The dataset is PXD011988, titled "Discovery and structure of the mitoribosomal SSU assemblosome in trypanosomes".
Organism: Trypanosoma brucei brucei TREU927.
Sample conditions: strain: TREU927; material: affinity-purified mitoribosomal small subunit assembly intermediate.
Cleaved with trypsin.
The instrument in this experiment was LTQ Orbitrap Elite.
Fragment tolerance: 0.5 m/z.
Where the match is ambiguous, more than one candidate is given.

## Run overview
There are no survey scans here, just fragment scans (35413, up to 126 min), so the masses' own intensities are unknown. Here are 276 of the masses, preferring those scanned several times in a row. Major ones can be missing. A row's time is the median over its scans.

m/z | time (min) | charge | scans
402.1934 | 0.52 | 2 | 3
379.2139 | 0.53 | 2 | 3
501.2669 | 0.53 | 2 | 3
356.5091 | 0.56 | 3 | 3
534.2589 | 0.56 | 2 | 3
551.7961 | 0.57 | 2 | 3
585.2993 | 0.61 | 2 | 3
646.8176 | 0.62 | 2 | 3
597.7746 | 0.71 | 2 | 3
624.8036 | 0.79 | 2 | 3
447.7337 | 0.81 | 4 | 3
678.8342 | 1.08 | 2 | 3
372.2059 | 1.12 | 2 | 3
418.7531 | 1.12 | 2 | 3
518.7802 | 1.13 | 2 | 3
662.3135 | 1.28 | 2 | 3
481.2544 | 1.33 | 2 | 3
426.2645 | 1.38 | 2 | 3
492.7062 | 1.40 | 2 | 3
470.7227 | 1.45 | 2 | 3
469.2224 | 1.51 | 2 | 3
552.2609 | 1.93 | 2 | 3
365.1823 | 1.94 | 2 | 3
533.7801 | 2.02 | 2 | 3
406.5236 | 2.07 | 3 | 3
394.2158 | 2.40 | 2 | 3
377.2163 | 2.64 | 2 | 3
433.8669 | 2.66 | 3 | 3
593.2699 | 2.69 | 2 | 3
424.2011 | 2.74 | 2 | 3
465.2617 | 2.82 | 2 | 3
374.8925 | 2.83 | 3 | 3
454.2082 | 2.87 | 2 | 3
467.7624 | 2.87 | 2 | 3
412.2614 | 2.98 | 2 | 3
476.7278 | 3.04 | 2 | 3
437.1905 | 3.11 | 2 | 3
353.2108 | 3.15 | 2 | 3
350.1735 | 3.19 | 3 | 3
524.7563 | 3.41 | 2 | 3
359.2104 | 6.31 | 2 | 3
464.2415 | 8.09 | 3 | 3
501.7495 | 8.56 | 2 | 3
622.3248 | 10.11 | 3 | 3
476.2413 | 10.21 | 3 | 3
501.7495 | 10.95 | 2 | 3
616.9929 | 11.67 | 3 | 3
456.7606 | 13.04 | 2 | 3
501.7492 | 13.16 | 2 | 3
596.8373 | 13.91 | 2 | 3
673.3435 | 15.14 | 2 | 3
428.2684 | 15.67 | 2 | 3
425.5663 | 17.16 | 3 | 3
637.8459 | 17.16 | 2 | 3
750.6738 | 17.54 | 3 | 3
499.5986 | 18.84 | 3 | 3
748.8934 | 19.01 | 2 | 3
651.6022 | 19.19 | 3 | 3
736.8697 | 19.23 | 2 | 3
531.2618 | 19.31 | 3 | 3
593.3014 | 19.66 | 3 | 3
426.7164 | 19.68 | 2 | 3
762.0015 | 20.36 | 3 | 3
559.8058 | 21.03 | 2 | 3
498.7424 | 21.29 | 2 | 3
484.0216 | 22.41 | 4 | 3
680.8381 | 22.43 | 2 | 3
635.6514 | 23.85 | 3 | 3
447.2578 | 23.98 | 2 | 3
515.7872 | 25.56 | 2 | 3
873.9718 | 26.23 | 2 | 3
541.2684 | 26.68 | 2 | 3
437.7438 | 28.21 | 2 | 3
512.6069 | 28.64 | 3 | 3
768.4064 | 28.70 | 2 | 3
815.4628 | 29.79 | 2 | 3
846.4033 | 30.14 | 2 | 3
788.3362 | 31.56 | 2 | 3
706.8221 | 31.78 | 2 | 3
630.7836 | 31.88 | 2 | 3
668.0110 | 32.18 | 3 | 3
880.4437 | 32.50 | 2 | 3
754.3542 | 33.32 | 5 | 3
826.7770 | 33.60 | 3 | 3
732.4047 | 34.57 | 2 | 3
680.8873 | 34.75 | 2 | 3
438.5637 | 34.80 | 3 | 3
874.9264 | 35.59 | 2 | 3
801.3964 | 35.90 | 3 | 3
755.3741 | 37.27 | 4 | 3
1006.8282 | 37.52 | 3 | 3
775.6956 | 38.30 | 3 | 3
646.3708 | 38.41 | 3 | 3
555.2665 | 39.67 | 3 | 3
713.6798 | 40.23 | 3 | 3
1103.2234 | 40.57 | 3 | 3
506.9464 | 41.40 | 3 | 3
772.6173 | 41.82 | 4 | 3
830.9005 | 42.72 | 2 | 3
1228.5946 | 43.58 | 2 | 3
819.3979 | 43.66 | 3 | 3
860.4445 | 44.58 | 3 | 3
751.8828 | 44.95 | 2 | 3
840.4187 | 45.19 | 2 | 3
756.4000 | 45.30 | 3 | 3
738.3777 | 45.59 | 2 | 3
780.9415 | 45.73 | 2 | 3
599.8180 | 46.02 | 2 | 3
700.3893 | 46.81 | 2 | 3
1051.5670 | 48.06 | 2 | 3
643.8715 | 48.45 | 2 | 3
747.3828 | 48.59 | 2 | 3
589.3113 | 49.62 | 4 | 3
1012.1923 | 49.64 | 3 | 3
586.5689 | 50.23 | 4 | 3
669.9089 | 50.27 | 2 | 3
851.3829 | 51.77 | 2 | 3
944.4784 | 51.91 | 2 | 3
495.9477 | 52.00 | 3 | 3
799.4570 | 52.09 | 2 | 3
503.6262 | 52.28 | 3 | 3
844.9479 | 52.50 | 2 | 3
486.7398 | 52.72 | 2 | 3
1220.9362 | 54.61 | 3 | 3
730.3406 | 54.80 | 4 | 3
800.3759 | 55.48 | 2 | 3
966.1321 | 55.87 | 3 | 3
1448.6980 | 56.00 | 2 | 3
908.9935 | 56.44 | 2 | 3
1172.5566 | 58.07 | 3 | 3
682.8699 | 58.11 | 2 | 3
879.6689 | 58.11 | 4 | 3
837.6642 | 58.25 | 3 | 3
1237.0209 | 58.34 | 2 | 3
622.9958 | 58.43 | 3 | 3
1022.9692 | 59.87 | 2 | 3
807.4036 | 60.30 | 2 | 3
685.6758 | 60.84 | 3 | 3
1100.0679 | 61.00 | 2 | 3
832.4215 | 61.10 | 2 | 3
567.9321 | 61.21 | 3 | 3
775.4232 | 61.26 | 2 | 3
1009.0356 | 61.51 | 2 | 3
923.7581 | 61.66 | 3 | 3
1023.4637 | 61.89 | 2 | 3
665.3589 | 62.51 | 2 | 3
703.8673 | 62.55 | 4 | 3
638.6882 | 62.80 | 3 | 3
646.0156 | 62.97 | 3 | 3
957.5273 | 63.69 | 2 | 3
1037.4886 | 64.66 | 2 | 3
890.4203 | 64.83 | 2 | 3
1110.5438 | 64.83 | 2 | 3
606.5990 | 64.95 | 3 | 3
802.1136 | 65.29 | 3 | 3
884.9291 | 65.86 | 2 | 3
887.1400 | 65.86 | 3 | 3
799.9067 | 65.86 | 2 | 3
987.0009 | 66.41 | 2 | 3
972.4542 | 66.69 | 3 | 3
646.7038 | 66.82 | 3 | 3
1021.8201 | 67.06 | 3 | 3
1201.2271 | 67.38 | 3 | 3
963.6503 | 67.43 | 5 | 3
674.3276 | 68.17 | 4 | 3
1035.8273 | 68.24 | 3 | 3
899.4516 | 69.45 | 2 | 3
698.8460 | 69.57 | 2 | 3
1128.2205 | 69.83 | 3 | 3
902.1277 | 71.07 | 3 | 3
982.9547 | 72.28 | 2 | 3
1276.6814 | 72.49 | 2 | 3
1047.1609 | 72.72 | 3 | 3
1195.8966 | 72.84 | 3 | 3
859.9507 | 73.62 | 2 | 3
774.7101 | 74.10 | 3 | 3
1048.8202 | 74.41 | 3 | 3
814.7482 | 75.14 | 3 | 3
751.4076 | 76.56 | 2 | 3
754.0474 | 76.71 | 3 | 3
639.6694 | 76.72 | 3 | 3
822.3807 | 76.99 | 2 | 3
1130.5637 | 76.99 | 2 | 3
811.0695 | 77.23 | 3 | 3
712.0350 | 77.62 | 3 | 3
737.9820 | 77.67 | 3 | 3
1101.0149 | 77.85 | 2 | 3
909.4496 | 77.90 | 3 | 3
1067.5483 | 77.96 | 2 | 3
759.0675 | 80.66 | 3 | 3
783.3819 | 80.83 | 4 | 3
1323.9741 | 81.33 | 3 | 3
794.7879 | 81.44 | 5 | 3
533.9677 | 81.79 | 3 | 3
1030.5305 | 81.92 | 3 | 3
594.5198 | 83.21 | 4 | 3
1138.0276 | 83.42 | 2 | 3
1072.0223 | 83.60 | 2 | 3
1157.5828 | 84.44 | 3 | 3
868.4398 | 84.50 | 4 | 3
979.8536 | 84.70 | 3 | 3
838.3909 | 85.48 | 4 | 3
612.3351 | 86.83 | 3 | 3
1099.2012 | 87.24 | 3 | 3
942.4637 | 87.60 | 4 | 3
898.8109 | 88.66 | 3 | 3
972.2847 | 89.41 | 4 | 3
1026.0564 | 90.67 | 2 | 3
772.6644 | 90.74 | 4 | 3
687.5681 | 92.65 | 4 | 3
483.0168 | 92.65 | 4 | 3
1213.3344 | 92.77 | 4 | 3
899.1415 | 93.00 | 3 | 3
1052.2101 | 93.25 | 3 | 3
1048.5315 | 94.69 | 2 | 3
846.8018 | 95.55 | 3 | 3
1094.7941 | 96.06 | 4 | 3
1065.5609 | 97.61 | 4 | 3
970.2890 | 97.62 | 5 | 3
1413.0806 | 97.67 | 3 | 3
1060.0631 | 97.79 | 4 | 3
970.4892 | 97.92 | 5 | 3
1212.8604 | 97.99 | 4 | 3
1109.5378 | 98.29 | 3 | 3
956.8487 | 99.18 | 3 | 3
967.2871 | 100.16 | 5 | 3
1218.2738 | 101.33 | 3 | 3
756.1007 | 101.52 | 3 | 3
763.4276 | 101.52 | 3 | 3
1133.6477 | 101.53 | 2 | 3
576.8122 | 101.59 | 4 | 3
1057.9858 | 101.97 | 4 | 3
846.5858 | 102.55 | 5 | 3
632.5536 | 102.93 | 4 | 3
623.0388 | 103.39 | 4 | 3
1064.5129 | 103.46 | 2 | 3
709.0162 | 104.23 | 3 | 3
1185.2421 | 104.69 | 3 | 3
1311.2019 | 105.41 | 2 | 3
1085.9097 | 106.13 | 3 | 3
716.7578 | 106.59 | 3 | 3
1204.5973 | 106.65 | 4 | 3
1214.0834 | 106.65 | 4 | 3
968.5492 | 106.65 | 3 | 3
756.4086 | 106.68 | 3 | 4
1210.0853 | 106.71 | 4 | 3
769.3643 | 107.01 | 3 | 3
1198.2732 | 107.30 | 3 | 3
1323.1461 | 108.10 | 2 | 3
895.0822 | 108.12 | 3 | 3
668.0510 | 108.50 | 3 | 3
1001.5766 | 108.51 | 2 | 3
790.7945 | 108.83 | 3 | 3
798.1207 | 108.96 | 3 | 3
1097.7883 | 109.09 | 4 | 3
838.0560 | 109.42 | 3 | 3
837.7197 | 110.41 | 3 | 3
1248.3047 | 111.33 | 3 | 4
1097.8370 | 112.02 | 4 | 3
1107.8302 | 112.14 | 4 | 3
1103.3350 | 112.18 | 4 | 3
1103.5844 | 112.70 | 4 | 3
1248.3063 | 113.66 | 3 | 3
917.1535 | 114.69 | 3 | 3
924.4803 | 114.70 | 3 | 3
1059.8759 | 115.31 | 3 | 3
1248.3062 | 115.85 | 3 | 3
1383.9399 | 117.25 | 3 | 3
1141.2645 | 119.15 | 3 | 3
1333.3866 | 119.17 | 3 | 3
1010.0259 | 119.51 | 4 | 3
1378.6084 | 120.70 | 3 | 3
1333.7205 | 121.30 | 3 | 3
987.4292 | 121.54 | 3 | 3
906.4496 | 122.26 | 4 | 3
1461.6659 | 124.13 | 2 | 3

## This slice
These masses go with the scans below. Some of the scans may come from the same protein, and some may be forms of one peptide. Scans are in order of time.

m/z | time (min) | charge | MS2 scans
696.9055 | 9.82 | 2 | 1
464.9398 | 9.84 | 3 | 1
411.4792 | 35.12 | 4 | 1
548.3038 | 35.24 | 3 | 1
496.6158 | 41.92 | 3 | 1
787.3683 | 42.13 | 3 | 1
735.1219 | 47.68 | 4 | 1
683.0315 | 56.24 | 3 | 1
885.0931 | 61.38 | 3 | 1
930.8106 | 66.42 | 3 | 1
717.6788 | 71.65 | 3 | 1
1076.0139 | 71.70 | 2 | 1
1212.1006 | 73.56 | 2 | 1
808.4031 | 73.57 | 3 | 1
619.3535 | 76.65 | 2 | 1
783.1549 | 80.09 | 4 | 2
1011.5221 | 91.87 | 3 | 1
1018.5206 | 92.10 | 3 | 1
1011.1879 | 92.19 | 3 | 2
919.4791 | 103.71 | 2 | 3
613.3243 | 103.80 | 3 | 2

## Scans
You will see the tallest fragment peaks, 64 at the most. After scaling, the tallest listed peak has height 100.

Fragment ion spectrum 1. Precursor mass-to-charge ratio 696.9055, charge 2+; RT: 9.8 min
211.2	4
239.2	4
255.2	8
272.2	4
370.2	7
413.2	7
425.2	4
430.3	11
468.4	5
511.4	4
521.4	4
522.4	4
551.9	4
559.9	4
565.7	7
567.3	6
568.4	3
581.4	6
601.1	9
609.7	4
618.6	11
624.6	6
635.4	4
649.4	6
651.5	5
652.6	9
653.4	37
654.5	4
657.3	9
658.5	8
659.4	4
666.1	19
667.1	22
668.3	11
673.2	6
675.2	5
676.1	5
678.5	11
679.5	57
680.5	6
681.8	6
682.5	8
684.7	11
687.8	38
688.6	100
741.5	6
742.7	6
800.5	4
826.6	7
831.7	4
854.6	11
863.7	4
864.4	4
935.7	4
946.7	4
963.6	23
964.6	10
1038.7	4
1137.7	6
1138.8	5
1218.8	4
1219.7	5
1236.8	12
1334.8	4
Fragment matches: b2-NH3 (239.2), y4-NH3 (413.2), y4 (430.3), a5 (511.4), b5-H2O (521.4), b5-NH3 (522.4), y5 (567.3), a6 (624.6), b6-NH3 (635.4), b6 (652.6), p-H2O++ (687.8), y7 (741.5), b8 (826.6), y8 (854.6), a9 (935.7), b9-NH3 (946.7), b9 (963.6), b9 isotope (964.6), y10 (1038.7), y11 (1137.7), y11 isotope (1138.8), y12-NH3 (1219.7), y12 (1236.8)
Proposed peptide: RVVALLSSHPSAR [secure]

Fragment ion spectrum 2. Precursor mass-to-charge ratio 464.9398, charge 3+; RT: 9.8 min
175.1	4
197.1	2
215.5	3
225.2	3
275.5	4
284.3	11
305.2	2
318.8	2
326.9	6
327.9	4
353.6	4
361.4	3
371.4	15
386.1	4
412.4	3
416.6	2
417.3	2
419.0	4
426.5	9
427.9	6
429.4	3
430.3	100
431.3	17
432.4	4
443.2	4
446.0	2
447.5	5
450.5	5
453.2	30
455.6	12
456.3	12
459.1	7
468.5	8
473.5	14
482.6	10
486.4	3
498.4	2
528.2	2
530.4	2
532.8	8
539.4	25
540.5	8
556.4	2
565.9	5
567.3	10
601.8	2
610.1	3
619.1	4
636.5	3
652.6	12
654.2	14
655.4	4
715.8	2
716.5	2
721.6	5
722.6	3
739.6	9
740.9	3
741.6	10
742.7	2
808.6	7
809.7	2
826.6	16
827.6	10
Same neutral mass as scan 1, in a different charge state and at about the same time. Shared peaks include scan 1's b6, b8, y4 and y5.
Fragment matches: y1 (175.1), y5++ (284.3), b6++ (326.9), y7++ (371.4), b4 (426.5), y8++ (427.9), y4 (430.3), y4 isotope (431.3), b9-H2O++ (473.5), b9++ (482.6), b5 (539.4), b5 isotope (540.5), y5 (567.3), b6 (652.6), b7 (739.6), b8-H2O (808.6), b8-H2O isotope (809.7), b8 (826.6), b8 isotope (827.6)
Proposed peptide: RVVALLSSHPSAR [secure]

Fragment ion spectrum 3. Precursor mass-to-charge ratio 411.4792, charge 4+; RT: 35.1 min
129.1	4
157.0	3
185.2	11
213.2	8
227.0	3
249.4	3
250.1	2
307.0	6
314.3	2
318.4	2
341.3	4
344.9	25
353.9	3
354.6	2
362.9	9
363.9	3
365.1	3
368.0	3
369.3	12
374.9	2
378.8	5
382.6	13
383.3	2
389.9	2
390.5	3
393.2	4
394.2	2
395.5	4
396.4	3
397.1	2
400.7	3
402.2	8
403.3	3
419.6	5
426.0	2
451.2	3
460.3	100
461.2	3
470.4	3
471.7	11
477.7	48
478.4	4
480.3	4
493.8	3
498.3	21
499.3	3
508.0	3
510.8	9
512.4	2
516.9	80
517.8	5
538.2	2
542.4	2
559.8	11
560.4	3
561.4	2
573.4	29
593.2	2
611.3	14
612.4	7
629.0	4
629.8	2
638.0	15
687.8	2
Fragment matches: y1-H2O (129.1), a2 (185.2), b2 (213.2), y8+++ (344.9), b7++ (362.9), b4 (369.3), y9+++ (382.6), y7++ (460.3), y12+++ (477.7), b5-H2O (480.3), b5 (498.3), b5 isotope (499.3), y13+++ (510.8), y8++ (516.9), y9++ (573.4), b6 (611.3), b6 isotope (612.4), y10++ (638.0)
Proposed peptide: LVGVELLYTHYHAK [secure]

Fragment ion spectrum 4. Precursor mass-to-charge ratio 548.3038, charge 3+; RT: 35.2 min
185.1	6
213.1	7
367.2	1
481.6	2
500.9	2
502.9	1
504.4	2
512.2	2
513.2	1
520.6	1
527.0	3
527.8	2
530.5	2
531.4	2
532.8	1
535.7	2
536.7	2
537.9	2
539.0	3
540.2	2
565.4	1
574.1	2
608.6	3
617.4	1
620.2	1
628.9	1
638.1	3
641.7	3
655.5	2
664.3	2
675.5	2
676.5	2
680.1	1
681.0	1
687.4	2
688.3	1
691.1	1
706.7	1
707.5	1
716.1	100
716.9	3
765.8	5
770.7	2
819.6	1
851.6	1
Fragment matches: b2 (213.1), y10++ (638.1), y11++ (687.4), y12++ (716.1)
Proposed peptide: LVGVELLYTHYHAK [probable]

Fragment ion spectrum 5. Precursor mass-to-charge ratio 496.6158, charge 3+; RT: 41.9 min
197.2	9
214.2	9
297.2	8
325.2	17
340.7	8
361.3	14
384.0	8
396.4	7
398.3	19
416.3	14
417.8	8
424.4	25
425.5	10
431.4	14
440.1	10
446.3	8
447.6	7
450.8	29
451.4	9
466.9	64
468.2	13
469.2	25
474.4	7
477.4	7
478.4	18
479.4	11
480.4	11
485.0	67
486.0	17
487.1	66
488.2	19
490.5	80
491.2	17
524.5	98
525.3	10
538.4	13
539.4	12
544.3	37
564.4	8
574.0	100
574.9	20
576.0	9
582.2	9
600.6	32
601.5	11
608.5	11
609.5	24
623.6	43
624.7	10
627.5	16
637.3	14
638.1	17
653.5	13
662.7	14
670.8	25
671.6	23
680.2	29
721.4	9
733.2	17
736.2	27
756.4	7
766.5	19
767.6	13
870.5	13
Fragment matches: y3-H2O (398.3), y3 (416.3), y7++ (431.4), y8++ (466.9), y4 (487.1), y4 isotope (488.2), p-H2O+++ (490.5), y9++ (524.5), y10++ (574.0), y5 (600.6), y5 isotope (601.5), y11++ (623.6), b6 (627.5), b7-H2O (756.4)
Proposed peptide: QNVVDAFNIALRK [secure]

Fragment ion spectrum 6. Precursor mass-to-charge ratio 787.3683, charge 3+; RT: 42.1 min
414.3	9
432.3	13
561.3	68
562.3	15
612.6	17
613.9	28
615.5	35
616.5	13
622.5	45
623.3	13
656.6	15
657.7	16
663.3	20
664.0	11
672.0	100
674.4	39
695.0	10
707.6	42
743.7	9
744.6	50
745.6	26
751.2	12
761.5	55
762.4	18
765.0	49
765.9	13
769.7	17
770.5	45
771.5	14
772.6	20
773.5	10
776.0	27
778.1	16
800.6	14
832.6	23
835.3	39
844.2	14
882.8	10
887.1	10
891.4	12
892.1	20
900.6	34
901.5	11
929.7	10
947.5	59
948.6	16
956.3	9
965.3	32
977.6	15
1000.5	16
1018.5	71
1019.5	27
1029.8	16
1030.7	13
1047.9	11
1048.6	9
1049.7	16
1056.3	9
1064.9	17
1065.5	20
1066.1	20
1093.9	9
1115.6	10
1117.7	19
Fragment matches: y4-H2O (414.3), y4 (432.3), y5 (561.3), y5 isotope (562.3), b10++ (622.5), b11++ (672.0), y6 (674.4), b12++ (707.6), y7 (761.5), y7 isotope (762.4), b13++ (765.0), b14++ (800.6), y8 (832.6), b16++ (900.6), y9 (947.5), y9 isotope (948.6), b17++ (965.3), y18++ (977.6), y10 (1018.5), y10 isotope (1019.5), b18++ (1029.8), b9 (1115.6), y11 (1117.7)
Proposed peptide: NYEHLQGC(+57.02)LQVADASIEEAGR [secure]

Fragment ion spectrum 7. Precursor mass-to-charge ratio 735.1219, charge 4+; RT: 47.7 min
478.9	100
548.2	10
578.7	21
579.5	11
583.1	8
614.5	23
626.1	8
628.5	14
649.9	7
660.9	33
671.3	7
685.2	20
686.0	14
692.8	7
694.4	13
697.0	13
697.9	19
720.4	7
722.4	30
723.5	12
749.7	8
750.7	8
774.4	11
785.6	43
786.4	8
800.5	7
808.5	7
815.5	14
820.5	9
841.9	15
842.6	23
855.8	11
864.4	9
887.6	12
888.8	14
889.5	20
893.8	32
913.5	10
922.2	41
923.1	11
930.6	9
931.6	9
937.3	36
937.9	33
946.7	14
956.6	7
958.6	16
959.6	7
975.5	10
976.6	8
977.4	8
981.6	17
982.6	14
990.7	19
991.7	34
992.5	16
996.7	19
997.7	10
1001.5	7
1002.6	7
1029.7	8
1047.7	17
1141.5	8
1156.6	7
Fragment matches: y8++ (478.9), b10++ (548.2), b11++ (628.5), y11++ (649.9), y17+++ (660.9), b13++ (720.4), y19+++ (722.4), b7 (774.4), y14++ (785.6), b15++ (820.5), y15++ (841.9), y24+++ (893.8), y16++ (922.2), y25+++ (937.3), y8 (956.6), b9 (958.6), b9 isotope (959.6), y17++ (990.7), b18++ (991.7)
Proposed peptide: KMNTAIDAIHC(+57.02)LAEANLDPTVEAQRR [probable]

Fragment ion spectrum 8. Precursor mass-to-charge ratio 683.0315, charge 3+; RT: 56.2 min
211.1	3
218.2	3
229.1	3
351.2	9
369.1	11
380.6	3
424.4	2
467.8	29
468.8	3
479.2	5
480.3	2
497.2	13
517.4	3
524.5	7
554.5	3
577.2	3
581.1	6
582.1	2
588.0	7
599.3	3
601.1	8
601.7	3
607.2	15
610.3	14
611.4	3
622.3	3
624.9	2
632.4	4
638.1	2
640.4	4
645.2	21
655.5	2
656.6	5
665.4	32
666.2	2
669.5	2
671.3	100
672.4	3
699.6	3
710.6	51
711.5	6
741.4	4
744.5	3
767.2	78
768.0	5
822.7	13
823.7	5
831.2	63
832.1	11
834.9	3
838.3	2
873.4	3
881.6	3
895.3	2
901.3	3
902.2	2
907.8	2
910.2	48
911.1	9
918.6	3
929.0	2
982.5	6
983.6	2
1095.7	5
Fragment matches: b2-H2O (211.1), y2 (218.2), b2 (229.1), b4-H2O (369.1), y9++ (467.8), b5-H2O (497.2), y5 (517.4), y10++ (524.5), y11++ (581.1), y17+++ (607.2), b6-H2O (610.3), y6 (632.4), y12++ (645.2), y13++ (710.6), b7-H2O (741.4), y14++ (767.2), y15++ (831.2), y16++ (881.6), y17++ (910.2)
Proposed peptide: EVGTQLMQLLSSKN(+0.98)GIEAK [secure]

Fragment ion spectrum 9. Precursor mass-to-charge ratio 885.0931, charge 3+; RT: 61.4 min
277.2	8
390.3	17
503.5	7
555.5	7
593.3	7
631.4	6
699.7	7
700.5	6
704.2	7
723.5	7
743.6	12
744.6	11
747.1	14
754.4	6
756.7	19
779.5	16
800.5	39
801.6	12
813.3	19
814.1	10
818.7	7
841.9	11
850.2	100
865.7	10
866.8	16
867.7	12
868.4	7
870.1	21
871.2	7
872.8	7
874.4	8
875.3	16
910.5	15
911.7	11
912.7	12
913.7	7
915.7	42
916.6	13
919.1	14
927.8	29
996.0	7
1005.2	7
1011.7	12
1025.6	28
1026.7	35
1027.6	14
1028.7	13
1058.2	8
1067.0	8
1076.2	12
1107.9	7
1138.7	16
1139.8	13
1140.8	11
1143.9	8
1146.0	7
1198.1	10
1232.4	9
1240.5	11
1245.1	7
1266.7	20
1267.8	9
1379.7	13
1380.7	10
Fragment matches: a4 (390.3), y4 (503.5), b14++ (756.7), y7 (800.5), y7 isotope (801.6), y23+++ (841.9), b16++ (870.1), y16++ (912.7), y8 (915.7), y8 isotope (916.6), b17++ (927.8), y9-NH3 (1011.7), b19++ (1026.7), b20++ (1076.2), b23++ or b11 (1240.5)
Proposed peptide: MNTAIDAIHC(+57.02)LAEANLDPTVEAQR [probable]

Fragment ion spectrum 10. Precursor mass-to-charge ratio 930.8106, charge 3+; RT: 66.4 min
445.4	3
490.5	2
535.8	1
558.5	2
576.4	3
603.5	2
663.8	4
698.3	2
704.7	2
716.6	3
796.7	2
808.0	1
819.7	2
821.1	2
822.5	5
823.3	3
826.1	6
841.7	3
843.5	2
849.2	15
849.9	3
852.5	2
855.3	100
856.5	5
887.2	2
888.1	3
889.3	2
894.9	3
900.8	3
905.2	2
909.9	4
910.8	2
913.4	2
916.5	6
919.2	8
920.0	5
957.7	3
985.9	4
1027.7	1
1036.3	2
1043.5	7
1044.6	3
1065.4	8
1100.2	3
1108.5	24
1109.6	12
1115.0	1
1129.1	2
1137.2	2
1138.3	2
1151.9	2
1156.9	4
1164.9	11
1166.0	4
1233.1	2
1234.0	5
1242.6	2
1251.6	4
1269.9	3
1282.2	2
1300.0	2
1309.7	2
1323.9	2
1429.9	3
Fragment matches: y4 (490.5), y5 (603.5), y6 (704.7), y7 (841.7), y23-H2O+++ (849.2), y23+++ (855.3), y17++ (985.9), y18++ (1036.3), y20++ (1108.5), y10 (1156.9), y21++ (1164.9), b23++ (1251.6), y11 (1269.9), y12 (1429.9)
Proposed peptide: EVPHLSGTLINSLC(+57.02)LLSDHTLAEDR [secure]

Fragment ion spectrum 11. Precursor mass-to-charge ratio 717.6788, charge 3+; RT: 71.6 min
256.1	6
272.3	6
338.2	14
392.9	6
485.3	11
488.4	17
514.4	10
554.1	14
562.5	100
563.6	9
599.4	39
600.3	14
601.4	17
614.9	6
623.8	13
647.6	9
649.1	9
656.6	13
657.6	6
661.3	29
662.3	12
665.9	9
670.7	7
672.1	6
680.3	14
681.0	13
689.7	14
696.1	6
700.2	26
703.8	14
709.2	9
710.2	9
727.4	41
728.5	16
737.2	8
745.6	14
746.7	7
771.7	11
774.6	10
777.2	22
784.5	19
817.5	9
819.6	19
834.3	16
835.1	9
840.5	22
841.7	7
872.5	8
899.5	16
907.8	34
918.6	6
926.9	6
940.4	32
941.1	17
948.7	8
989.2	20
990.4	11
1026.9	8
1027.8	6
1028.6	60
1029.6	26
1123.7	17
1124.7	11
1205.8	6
Fragment matches: y2 (338.2), b7++ (392.9), y3 or b4 (485.3), y8++ (562.5), y4 (599.4), b11-H2O++ (647.6), b11++ (656.6), y5 (727.4), y5 isotope (728.5), b13++ (777.2), b7 (784.5), y13++ or b14++ (834.3), y6 (840.5), y6 isotope (841.7), b8 (899.5), b15++ (907.8), b16++ (989.2), b9 (1028.6), b9 isotope (1029.6), y8 (1123.7), y8 isotope (1124.7)
Proposed peptide: HFSLDIADEPWLQNFYR [secure]

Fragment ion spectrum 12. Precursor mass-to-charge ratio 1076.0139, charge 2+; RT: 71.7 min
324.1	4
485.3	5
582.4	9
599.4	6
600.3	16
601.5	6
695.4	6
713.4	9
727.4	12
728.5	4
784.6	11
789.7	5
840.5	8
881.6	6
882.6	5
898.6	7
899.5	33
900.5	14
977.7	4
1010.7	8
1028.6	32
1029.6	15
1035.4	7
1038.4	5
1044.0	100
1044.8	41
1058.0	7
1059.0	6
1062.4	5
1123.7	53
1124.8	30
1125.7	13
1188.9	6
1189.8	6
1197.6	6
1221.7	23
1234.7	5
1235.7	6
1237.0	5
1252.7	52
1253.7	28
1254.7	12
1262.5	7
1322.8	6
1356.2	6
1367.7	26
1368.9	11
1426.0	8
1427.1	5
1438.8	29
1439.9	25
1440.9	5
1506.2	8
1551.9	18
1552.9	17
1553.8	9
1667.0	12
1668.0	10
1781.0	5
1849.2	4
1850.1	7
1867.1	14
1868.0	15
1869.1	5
The same neutral mass as scan 11, in a different charge state and at about the same time. Shared peaks include that scan's b7, b8, b9, y4, y5, y6 and y8.
Fragment matches: b5-H2O or y4-NH3 (582.4), y4 (599.4), b5 (600.3), b5 isotope (601.5), b6-H2O (695.4), b6 (713.4), y5 (727.4), y5 isotope (728.5), b7 (784.6), y6 (840.5), b8-H2O (881.6), b8 (899.5), b8 isotope (900.5), b9-H2O (1010.7), b9 (1028.6), b9 isotope (1029.6), y8 (1123.7), y8 isotope (1124.8), y9-H2O (1234.7), y9-NH3 (1235.7), y9 (1252.7), y9 isotope (1253.7), y10 (1367.7), y10 isotope (1368.9), y11 (1438.8), y11 isotope (1439.9), y12 (1551.9), b13 (1552.9), b13 isotope (1553.8), y13 or b14 (1667.0), y15-NH3 (1850.1), y15 (1867.1), y15 isotope (1868.0)
Proposed peptide: HFSLDIADEPWLQNFYR [secure]

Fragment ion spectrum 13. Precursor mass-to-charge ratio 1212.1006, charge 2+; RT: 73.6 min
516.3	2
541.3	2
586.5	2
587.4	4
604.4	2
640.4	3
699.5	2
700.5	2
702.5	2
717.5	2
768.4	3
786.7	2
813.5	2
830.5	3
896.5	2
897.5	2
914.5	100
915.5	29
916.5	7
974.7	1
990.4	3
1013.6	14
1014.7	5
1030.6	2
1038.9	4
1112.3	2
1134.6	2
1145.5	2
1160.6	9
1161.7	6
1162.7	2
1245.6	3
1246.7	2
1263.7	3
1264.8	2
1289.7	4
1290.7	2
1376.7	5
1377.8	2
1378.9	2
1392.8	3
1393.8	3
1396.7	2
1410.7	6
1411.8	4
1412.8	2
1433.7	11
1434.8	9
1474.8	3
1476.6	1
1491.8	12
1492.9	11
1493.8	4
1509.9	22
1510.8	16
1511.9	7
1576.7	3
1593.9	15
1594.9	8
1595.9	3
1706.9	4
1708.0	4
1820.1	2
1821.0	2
Fragment matches: y5 (516.3), b5-H2O (586.5), b5 (604.4), b6-H2O (699.5), y7 (702.5), b7-NH3 (813.5), b7 (830.5), y9-H2O (896.5), y9 (914.5), y9 isotope (915.5), b8 (990.4), y10 (1013.6), y10 isotope (1014.7), b9-NH3 (1030.6), y20++ (1112.3), b10 (1134.6), y11 (1160.6), y11 isotope (1161.7), b11-H2O (1245.6), b11 (1263.7), b11 isotope (1264.8), y12 (1289.7), y12 isotope (1290.7), y13 (1376.7), y13 isotope (1377.8), b12-H2O (1392.8), b12 (1410.7), b12 isotope (1411.8), y14 (1433.7), y14 isotope (1434.8), b13-H2O (1491.8), b13-H2O isotope (1492.9), b13 (1509.9), b13 isotope (1510.8), y15-NH3 (1576.7), y15 (1593.9), y15 isotope (1594.9), y16 (1706.9), y16 isotope (1708.0), y17 (1820.1), y17 isotope (1821.0)
Proposed peptide: LSFQQLLC(+57.02)GSEFVPDDAAAVQK [secure]

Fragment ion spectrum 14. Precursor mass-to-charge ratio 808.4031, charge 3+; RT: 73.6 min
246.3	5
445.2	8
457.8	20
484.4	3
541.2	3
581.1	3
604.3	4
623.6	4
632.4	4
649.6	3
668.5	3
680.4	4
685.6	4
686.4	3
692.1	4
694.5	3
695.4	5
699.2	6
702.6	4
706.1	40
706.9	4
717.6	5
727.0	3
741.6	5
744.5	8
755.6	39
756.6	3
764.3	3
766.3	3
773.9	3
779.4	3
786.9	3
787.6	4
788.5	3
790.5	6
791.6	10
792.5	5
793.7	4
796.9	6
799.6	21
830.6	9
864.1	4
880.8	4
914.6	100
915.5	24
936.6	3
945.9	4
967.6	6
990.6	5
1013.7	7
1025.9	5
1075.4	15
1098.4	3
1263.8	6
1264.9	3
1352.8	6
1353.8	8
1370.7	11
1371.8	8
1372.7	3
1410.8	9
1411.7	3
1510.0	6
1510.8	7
Same neutral mass as scan 13, in a different charge state and at about the same time. Shared peaks include scan 13's b7, b8, b11, b12, b13, y7, y9 and y10.
Fragment matches: y9++ (457.8), y11++ (581.1), b5 (604.3), y7 (702.6), b12++ (706.1), b13++ (755.6), y8-H2O (799.6), b7 (830.6), y9 (914.6), y9 isotope (915.5), b8 (990.6), y10 (1013.7), b20++ (1075.4), b11 (1263.8), b11 isotope (1264.9), b12 (1410.8), b12 isotope (1411.7), b13 (1510.0)
Proposed peptide: LSFQQLLC(+57.02)GSEFVPDDAAAVQK [probable]

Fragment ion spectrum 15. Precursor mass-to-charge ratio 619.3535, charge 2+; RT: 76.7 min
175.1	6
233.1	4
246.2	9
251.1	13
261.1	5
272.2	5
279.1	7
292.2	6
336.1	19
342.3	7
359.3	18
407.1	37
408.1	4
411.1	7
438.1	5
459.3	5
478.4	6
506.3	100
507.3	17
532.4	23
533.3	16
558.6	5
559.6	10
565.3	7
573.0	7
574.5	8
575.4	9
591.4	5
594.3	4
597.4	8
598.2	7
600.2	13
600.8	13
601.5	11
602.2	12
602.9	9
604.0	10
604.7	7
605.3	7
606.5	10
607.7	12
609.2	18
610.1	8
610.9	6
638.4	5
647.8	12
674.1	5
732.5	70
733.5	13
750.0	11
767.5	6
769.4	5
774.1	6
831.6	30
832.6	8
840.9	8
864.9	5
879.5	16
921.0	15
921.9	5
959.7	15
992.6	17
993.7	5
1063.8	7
Fragment matches: y1 (175.1), y2 (246.2), a2 (251.1), b2-H2O (261.1), b2 (279.1), b3 (336.1), y3-NH3 (342.3), y3 (359.3), b4 (407.1), b4 isotope (408.1), y4 (506.3), y4 isotope (507.3), a6 (591.4), y6 (732.5), y6 isotope (733.5), y7 (831.6), y7 isotope (832.6), b8 (879.5), y9 (959.7), b9 (992.6), b9 isotope (993.7)
Proposed peptide: DYGAVLLFLAR [probable]

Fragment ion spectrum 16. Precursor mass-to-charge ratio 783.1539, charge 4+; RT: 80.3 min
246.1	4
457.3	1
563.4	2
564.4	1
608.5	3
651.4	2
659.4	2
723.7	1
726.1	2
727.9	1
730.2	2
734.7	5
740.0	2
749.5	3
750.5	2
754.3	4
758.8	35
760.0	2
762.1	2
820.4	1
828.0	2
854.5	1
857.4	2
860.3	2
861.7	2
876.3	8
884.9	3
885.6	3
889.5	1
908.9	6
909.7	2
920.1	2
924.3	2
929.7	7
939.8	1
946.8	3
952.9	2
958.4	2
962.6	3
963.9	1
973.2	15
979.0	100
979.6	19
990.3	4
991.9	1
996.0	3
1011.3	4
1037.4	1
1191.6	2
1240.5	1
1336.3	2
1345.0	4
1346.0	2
Fragment matches: y2 (246.1), y5 (563.4), y5 isotope (564.4), y10++ (608.5), y6 (749.5), y6 isotope (750.5), y25+++ (979.0)
Proposed peptide: VPPLAAYAEQLVTHWHTPQQLWTTDAR [probable]

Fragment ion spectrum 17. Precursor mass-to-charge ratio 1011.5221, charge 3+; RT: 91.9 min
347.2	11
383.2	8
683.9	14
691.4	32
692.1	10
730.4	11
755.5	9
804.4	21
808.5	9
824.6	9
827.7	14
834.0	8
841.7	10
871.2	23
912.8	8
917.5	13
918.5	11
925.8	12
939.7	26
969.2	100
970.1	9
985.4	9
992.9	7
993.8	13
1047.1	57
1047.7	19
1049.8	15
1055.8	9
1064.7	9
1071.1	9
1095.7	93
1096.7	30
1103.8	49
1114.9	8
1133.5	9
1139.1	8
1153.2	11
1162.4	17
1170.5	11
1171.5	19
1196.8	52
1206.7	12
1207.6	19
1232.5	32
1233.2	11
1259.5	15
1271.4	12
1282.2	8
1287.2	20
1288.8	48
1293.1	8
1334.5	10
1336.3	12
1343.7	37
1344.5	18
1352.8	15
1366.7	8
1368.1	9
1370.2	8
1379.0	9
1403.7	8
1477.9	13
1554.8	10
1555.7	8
Fragment matches: y3 (347.2), y11++ (683.9), y6 (691.4), b7 (755.5), y7 (804.4), b8-H2O (808.5), b16-H2O++ (824.6), y14++ (827.7), b16++ (834.0), y15++ (871.2), y8 (917.5), y17++ (969.2), b18++ (993.8), y18++ (1047.1), b10 (1095.7), b10 isotope (1096.7), y19++ (1103.8), b20++ (1114.9), y20++ (1139.1), y21++ (1196.8), y10 (1206.7), y22++ (1232.5), y23++ (1288.8), y24++ (1352.8), y11 (1366.7), b14 (1477.9), y13 (1554.8), y13 isotope (1555.7)
Proposed peptide: TLLQLADALRPVSVGMC(+57.02)C(+57.02)ELLC(+57.02)ALAEK isolated at M+1 [secure]

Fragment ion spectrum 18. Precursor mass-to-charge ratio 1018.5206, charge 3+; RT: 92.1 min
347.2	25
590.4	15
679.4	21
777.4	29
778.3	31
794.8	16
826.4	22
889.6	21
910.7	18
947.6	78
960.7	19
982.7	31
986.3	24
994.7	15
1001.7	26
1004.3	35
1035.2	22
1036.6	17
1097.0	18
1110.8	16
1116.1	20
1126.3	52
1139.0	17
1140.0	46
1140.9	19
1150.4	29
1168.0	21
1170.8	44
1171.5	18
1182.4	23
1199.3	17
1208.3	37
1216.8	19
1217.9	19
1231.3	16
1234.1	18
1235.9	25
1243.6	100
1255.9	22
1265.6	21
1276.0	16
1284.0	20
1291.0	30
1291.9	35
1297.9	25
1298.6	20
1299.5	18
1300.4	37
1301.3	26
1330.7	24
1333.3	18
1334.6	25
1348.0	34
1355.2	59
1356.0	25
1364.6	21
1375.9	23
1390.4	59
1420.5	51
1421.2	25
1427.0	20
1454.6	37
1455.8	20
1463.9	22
Fragment matches: -
Proposed peptide: no peptide assigned

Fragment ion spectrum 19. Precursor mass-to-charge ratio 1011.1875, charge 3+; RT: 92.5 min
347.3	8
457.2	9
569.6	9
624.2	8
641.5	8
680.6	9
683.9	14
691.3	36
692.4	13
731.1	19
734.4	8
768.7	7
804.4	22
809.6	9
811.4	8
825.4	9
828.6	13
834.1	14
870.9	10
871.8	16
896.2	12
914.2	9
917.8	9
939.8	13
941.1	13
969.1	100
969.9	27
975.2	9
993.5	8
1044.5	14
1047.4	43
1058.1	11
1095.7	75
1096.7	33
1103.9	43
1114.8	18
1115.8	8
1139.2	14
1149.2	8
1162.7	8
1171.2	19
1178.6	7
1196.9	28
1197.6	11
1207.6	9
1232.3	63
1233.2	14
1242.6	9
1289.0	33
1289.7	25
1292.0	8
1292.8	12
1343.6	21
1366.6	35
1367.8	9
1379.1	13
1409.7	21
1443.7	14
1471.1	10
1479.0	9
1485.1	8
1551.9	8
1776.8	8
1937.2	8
Fragment matches: y3 (347.3), y11++ (683.9), y6 (691.3), y6 isotope (692.4), y7 (804.4), y15++ (870.9), y8 (917.8), y25+++ or b9 (939.8), y17++ (969.1), b18++ (993.5), y18++ (1047.4), b19++ (1058.1), b10 (1095.7), b10 isotope (1096.7), y19++ (1103.9), b20++ (1114.8), y20++ (1139.2), b21++ (1171.2), y21++ (1196.9), y22++ (1232.3), b22-NH3++ or b22-H2O++ (1242.6), y23++ (1289.0), b12 (1292.0), b24++ or y24-H2O++ (1343.6), y11 (1366.6), y11 isotope (1367.8), y25++ (1409.7), b26++ (1443.7), y17 (1937.2)
Proposed peptide: TLLQLADALRPVSVGMC(+57.02)C(+57.02)ELLC(+57.02)ALAEK [secure]

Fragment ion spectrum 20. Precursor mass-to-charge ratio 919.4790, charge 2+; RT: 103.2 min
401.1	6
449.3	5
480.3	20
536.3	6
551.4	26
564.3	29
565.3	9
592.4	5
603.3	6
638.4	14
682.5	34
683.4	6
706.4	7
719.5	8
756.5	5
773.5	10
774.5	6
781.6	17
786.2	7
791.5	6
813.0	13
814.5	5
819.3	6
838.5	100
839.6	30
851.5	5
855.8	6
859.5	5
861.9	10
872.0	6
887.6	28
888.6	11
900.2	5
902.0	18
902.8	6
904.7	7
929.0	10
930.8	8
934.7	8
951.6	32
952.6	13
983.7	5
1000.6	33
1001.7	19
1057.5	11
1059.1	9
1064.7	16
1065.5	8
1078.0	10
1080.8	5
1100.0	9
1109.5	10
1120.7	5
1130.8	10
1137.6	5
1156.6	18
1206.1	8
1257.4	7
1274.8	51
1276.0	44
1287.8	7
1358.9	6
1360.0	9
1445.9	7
Fragment matches: b4 (401.1), y4 (480.3), a5 (536.3), y5 (551.4), b5 (564.3), b5 isotope (565.3), y6 (682.5), y6 isotope (683.4), y13++ (719.5), b7-H2O (756.5), y7 (781.6), y8 (838.5), y8 isotope (839.6), a8 (859.5), b8 (887.6), b8 isotope (888.6), y9 (951.6), y9 isotope (952.6), b9 (1000.6), b9 isotope (1001.7), y10 (1064.7), y10 isotope (1065.5), b11 (1156.6), y12 (1274.8), y12 isotope (1276.0), b12 (1287.8), b14 (1445.9)
Proposed peptide: DLGDYPLLLGVMASFAR [secure]

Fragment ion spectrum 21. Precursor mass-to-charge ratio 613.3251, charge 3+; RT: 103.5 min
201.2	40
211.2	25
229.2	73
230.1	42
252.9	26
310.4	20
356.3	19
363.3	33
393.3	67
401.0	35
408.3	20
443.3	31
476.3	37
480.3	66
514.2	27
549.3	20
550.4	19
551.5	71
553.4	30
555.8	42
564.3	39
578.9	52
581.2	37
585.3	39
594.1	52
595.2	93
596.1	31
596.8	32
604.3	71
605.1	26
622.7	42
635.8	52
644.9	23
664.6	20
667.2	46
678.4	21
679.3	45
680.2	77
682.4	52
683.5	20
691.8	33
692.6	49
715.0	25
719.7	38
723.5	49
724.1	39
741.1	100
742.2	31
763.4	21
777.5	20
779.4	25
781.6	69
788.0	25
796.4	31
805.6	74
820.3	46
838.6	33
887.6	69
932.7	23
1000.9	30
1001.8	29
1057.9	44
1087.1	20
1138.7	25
The same neutral mass as scan 20, at another charge and at about the same time. Recurring here: that scan's b5, b8, y4, y5, y6, y7, y8 and y13++.
Fragment matches: b2-H2O (211.2), b2 (229.2), y3 (393.3), y9++ (476.3), y4 (480.3), y5 (551.5), b5 (564.3), b11++ (578.9), b13++ (680.2), y6 (682.4), y6 isotope (683.5), y13++ (719.7), b14++ (723.5), y7 (781.6), b15-H2O++ (788.0), y15++ (805.6), y8 (838.6), b8 (887.6), b11-H2O (1138.7)
Proposed peptide: DLGDYPLLLGVMASFAR [probable]

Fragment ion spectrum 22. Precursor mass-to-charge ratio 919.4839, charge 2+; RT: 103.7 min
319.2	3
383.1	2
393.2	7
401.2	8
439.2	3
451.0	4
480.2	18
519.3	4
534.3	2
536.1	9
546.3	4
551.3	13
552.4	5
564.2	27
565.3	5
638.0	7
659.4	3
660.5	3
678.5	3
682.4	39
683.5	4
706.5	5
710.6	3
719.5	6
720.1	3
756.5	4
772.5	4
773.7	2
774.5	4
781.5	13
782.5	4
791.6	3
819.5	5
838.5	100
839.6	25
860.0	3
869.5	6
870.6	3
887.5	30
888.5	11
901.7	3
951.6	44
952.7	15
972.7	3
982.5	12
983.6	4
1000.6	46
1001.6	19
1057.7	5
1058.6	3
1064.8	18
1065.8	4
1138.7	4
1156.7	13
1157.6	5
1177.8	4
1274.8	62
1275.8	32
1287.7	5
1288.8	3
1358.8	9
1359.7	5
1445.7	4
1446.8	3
Same neutral mass as scan 21, at another charge and at about the same time. The peaks in common include scan 21's b8, y3, y4, y5, y6, y7, y8 and y13++.
Fragment matches: y3 (393.2), b4 (401.2), y4 (480.2), y5-NH3 (534.3), a5 (536.1), b5-H2O (546.3), y5 (551.3), y5 isotope (552.4), b5 (564.2), b5 isotope (565.3), y12++ (638.0), y6 (682.4), y6 isotope (683.5), y13++ (719.5), b7-H2O (756.5), b7 (774.5), y7 (781.5), y7 isotope (782.5), y8 (838.5), y8 isotope (839.6), b8-H2O (869.5), b8-H2O isotope (870.6), b8 (887.5), b8 isotope (888.5), y9 (951.6), y9 isotope (952.7), b9-H2O (982.5), b9-H2O isotope (983.6), b9 (1000.6), b9 isotope (1001.6), b10 (1057.7), b10 isotope (1058.6), y10 (1064.8), y10 isotope (1065.8), b11-H2O (1138.7), b11 (1156.7), b11 isotope (1157.6), y11 (1177.8), y12 (1274.8), y12 isotope (1275.8), b12 (1287.7), b12 isotope (1288.8), b13 (1358.8), b13 isotope (1359.7), b14 (1445.7), b14 isotope (1446.8)
Proposed peptide: DLGDYPLLLGVMASFAR [probable]

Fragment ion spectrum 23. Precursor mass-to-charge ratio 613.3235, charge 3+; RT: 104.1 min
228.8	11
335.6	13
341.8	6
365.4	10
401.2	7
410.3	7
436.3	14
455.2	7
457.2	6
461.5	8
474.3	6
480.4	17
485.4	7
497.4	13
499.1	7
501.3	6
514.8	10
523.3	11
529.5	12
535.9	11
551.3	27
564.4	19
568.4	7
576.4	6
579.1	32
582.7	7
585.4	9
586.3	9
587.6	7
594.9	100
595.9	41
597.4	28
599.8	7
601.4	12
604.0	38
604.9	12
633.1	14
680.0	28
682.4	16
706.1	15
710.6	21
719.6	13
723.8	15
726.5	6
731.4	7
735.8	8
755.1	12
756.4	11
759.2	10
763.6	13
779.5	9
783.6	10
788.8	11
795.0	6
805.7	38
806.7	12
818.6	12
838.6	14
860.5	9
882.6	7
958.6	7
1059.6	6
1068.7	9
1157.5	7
The same neutral mass as scan 22, in a different charge state and at about the same time. Shared peaks include scan 22's b4, b5, y4, y5, y6, y8 and y13++.
Fragment matches: y6++ (341.8), b4 (401.2), y4 (480.4), b10++ (529.5), y5 (551.3), b5 (564.4), b11++ (579.1), b13++ (680.0), y6 (682.4), y13-H2O++ (710.6), y13++ (719.6), b14++ (723.8), b7-H2O (756.4), y15++ (805.7), y8 (838.6)
Proposed peptide: DLGDYPLLLGVMASFAR [probable]

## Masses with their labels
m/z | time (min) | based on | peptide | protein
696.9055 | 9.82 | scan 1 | RVVALLSSHPSAR | Tb06.3A7.700
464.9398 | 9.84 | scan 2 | RVVALLSSHPSAR | Tb06.3A7.700
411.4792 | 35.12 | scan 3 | LVGVELLYTHYHAK | Tb06.3A7.700
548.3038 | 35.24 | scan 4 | LVGVELLYTHYHAK | Tb06.3A7.700
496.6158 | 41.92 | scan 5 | QNVVDAFNIALRK | Tb06.3A7.700
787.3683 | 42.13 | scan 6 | NYEHLQGC(+57.02)LQVADASIEEAGR | Tb06.3A7.700
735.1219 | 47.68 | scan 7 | KMNTAIDAIHC(+57.02)LAEANLDPTVEAQRR | Tb06.3A7.700
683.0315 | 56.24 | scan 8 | EVGTQLMQLLSSKN(+0.98)GIEAK | Tb06.3A7.700
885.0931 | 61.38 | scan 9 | MNTAIDAIHC(+57.02)LAEANLDPTVEAQR | Tb06.3A7.700
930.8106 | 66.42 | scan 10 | EVPHLSGTLINSLC(+57.02)LLSDHTLAEDR | Tb06.3A7.700
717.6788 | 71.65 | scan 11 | HFSLDIADEPWLQNFYR | Tb06.3A7.700
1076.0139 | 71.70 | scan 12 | HFSLDIADEPWLQNFYR | Tb06.3A7.700
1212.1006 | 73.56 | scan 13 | LSFQQLLC(+57.02)GSEFVPDDAAAVQK | Tb06.3A7.700
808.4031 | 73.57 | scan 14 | LSFQQLLC(+57.02)GSEFVPDDAAAVQK | Tb06.3A7.700
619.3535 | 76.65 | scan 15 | DYGAVLLFLAR | Tb06.3A7.700
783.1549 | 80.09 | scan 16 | VPPLAAYAEQLVTHWHTPQQLWTTDAR | Tb06.3A7.700
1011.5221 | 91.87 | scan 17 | TLLQLADALRPVSVGMC(+57.02)C(+57.02)ELLC(+57.02)ALAEK isolated at M+1 | Tb06.3A7.700
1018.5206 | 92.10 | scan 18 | unlabelled | -
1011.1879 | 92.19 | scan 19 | TLLQLADALRPVSVGMC(+57.02)C(+57.02)ELLC(+57.02)ALAEK | Tb06.3A7.700
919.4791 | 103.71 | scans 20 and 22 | DLGDYPLLLGVMASFAR | Tb06.3A7.700
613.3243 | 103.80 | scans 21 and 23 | DLGDYPLLLGVMASFAR | Tb06.3A7.700

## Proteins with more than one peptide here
- Scans 1, 2, 3, 4, 5, 6, 7, 8, 9, 10, 11, 12, 13, 14, 15, 16, 17, 19, 20, 21, 22 and 23: 14 peptides of Uncharacterized protein (Tb06.3A7.700, Q585C7). These scans cover residues 9-30, 64-122, 142-179, 186-196, 234-259, 268-329, 359-375 and 382-398 of its 468 residues.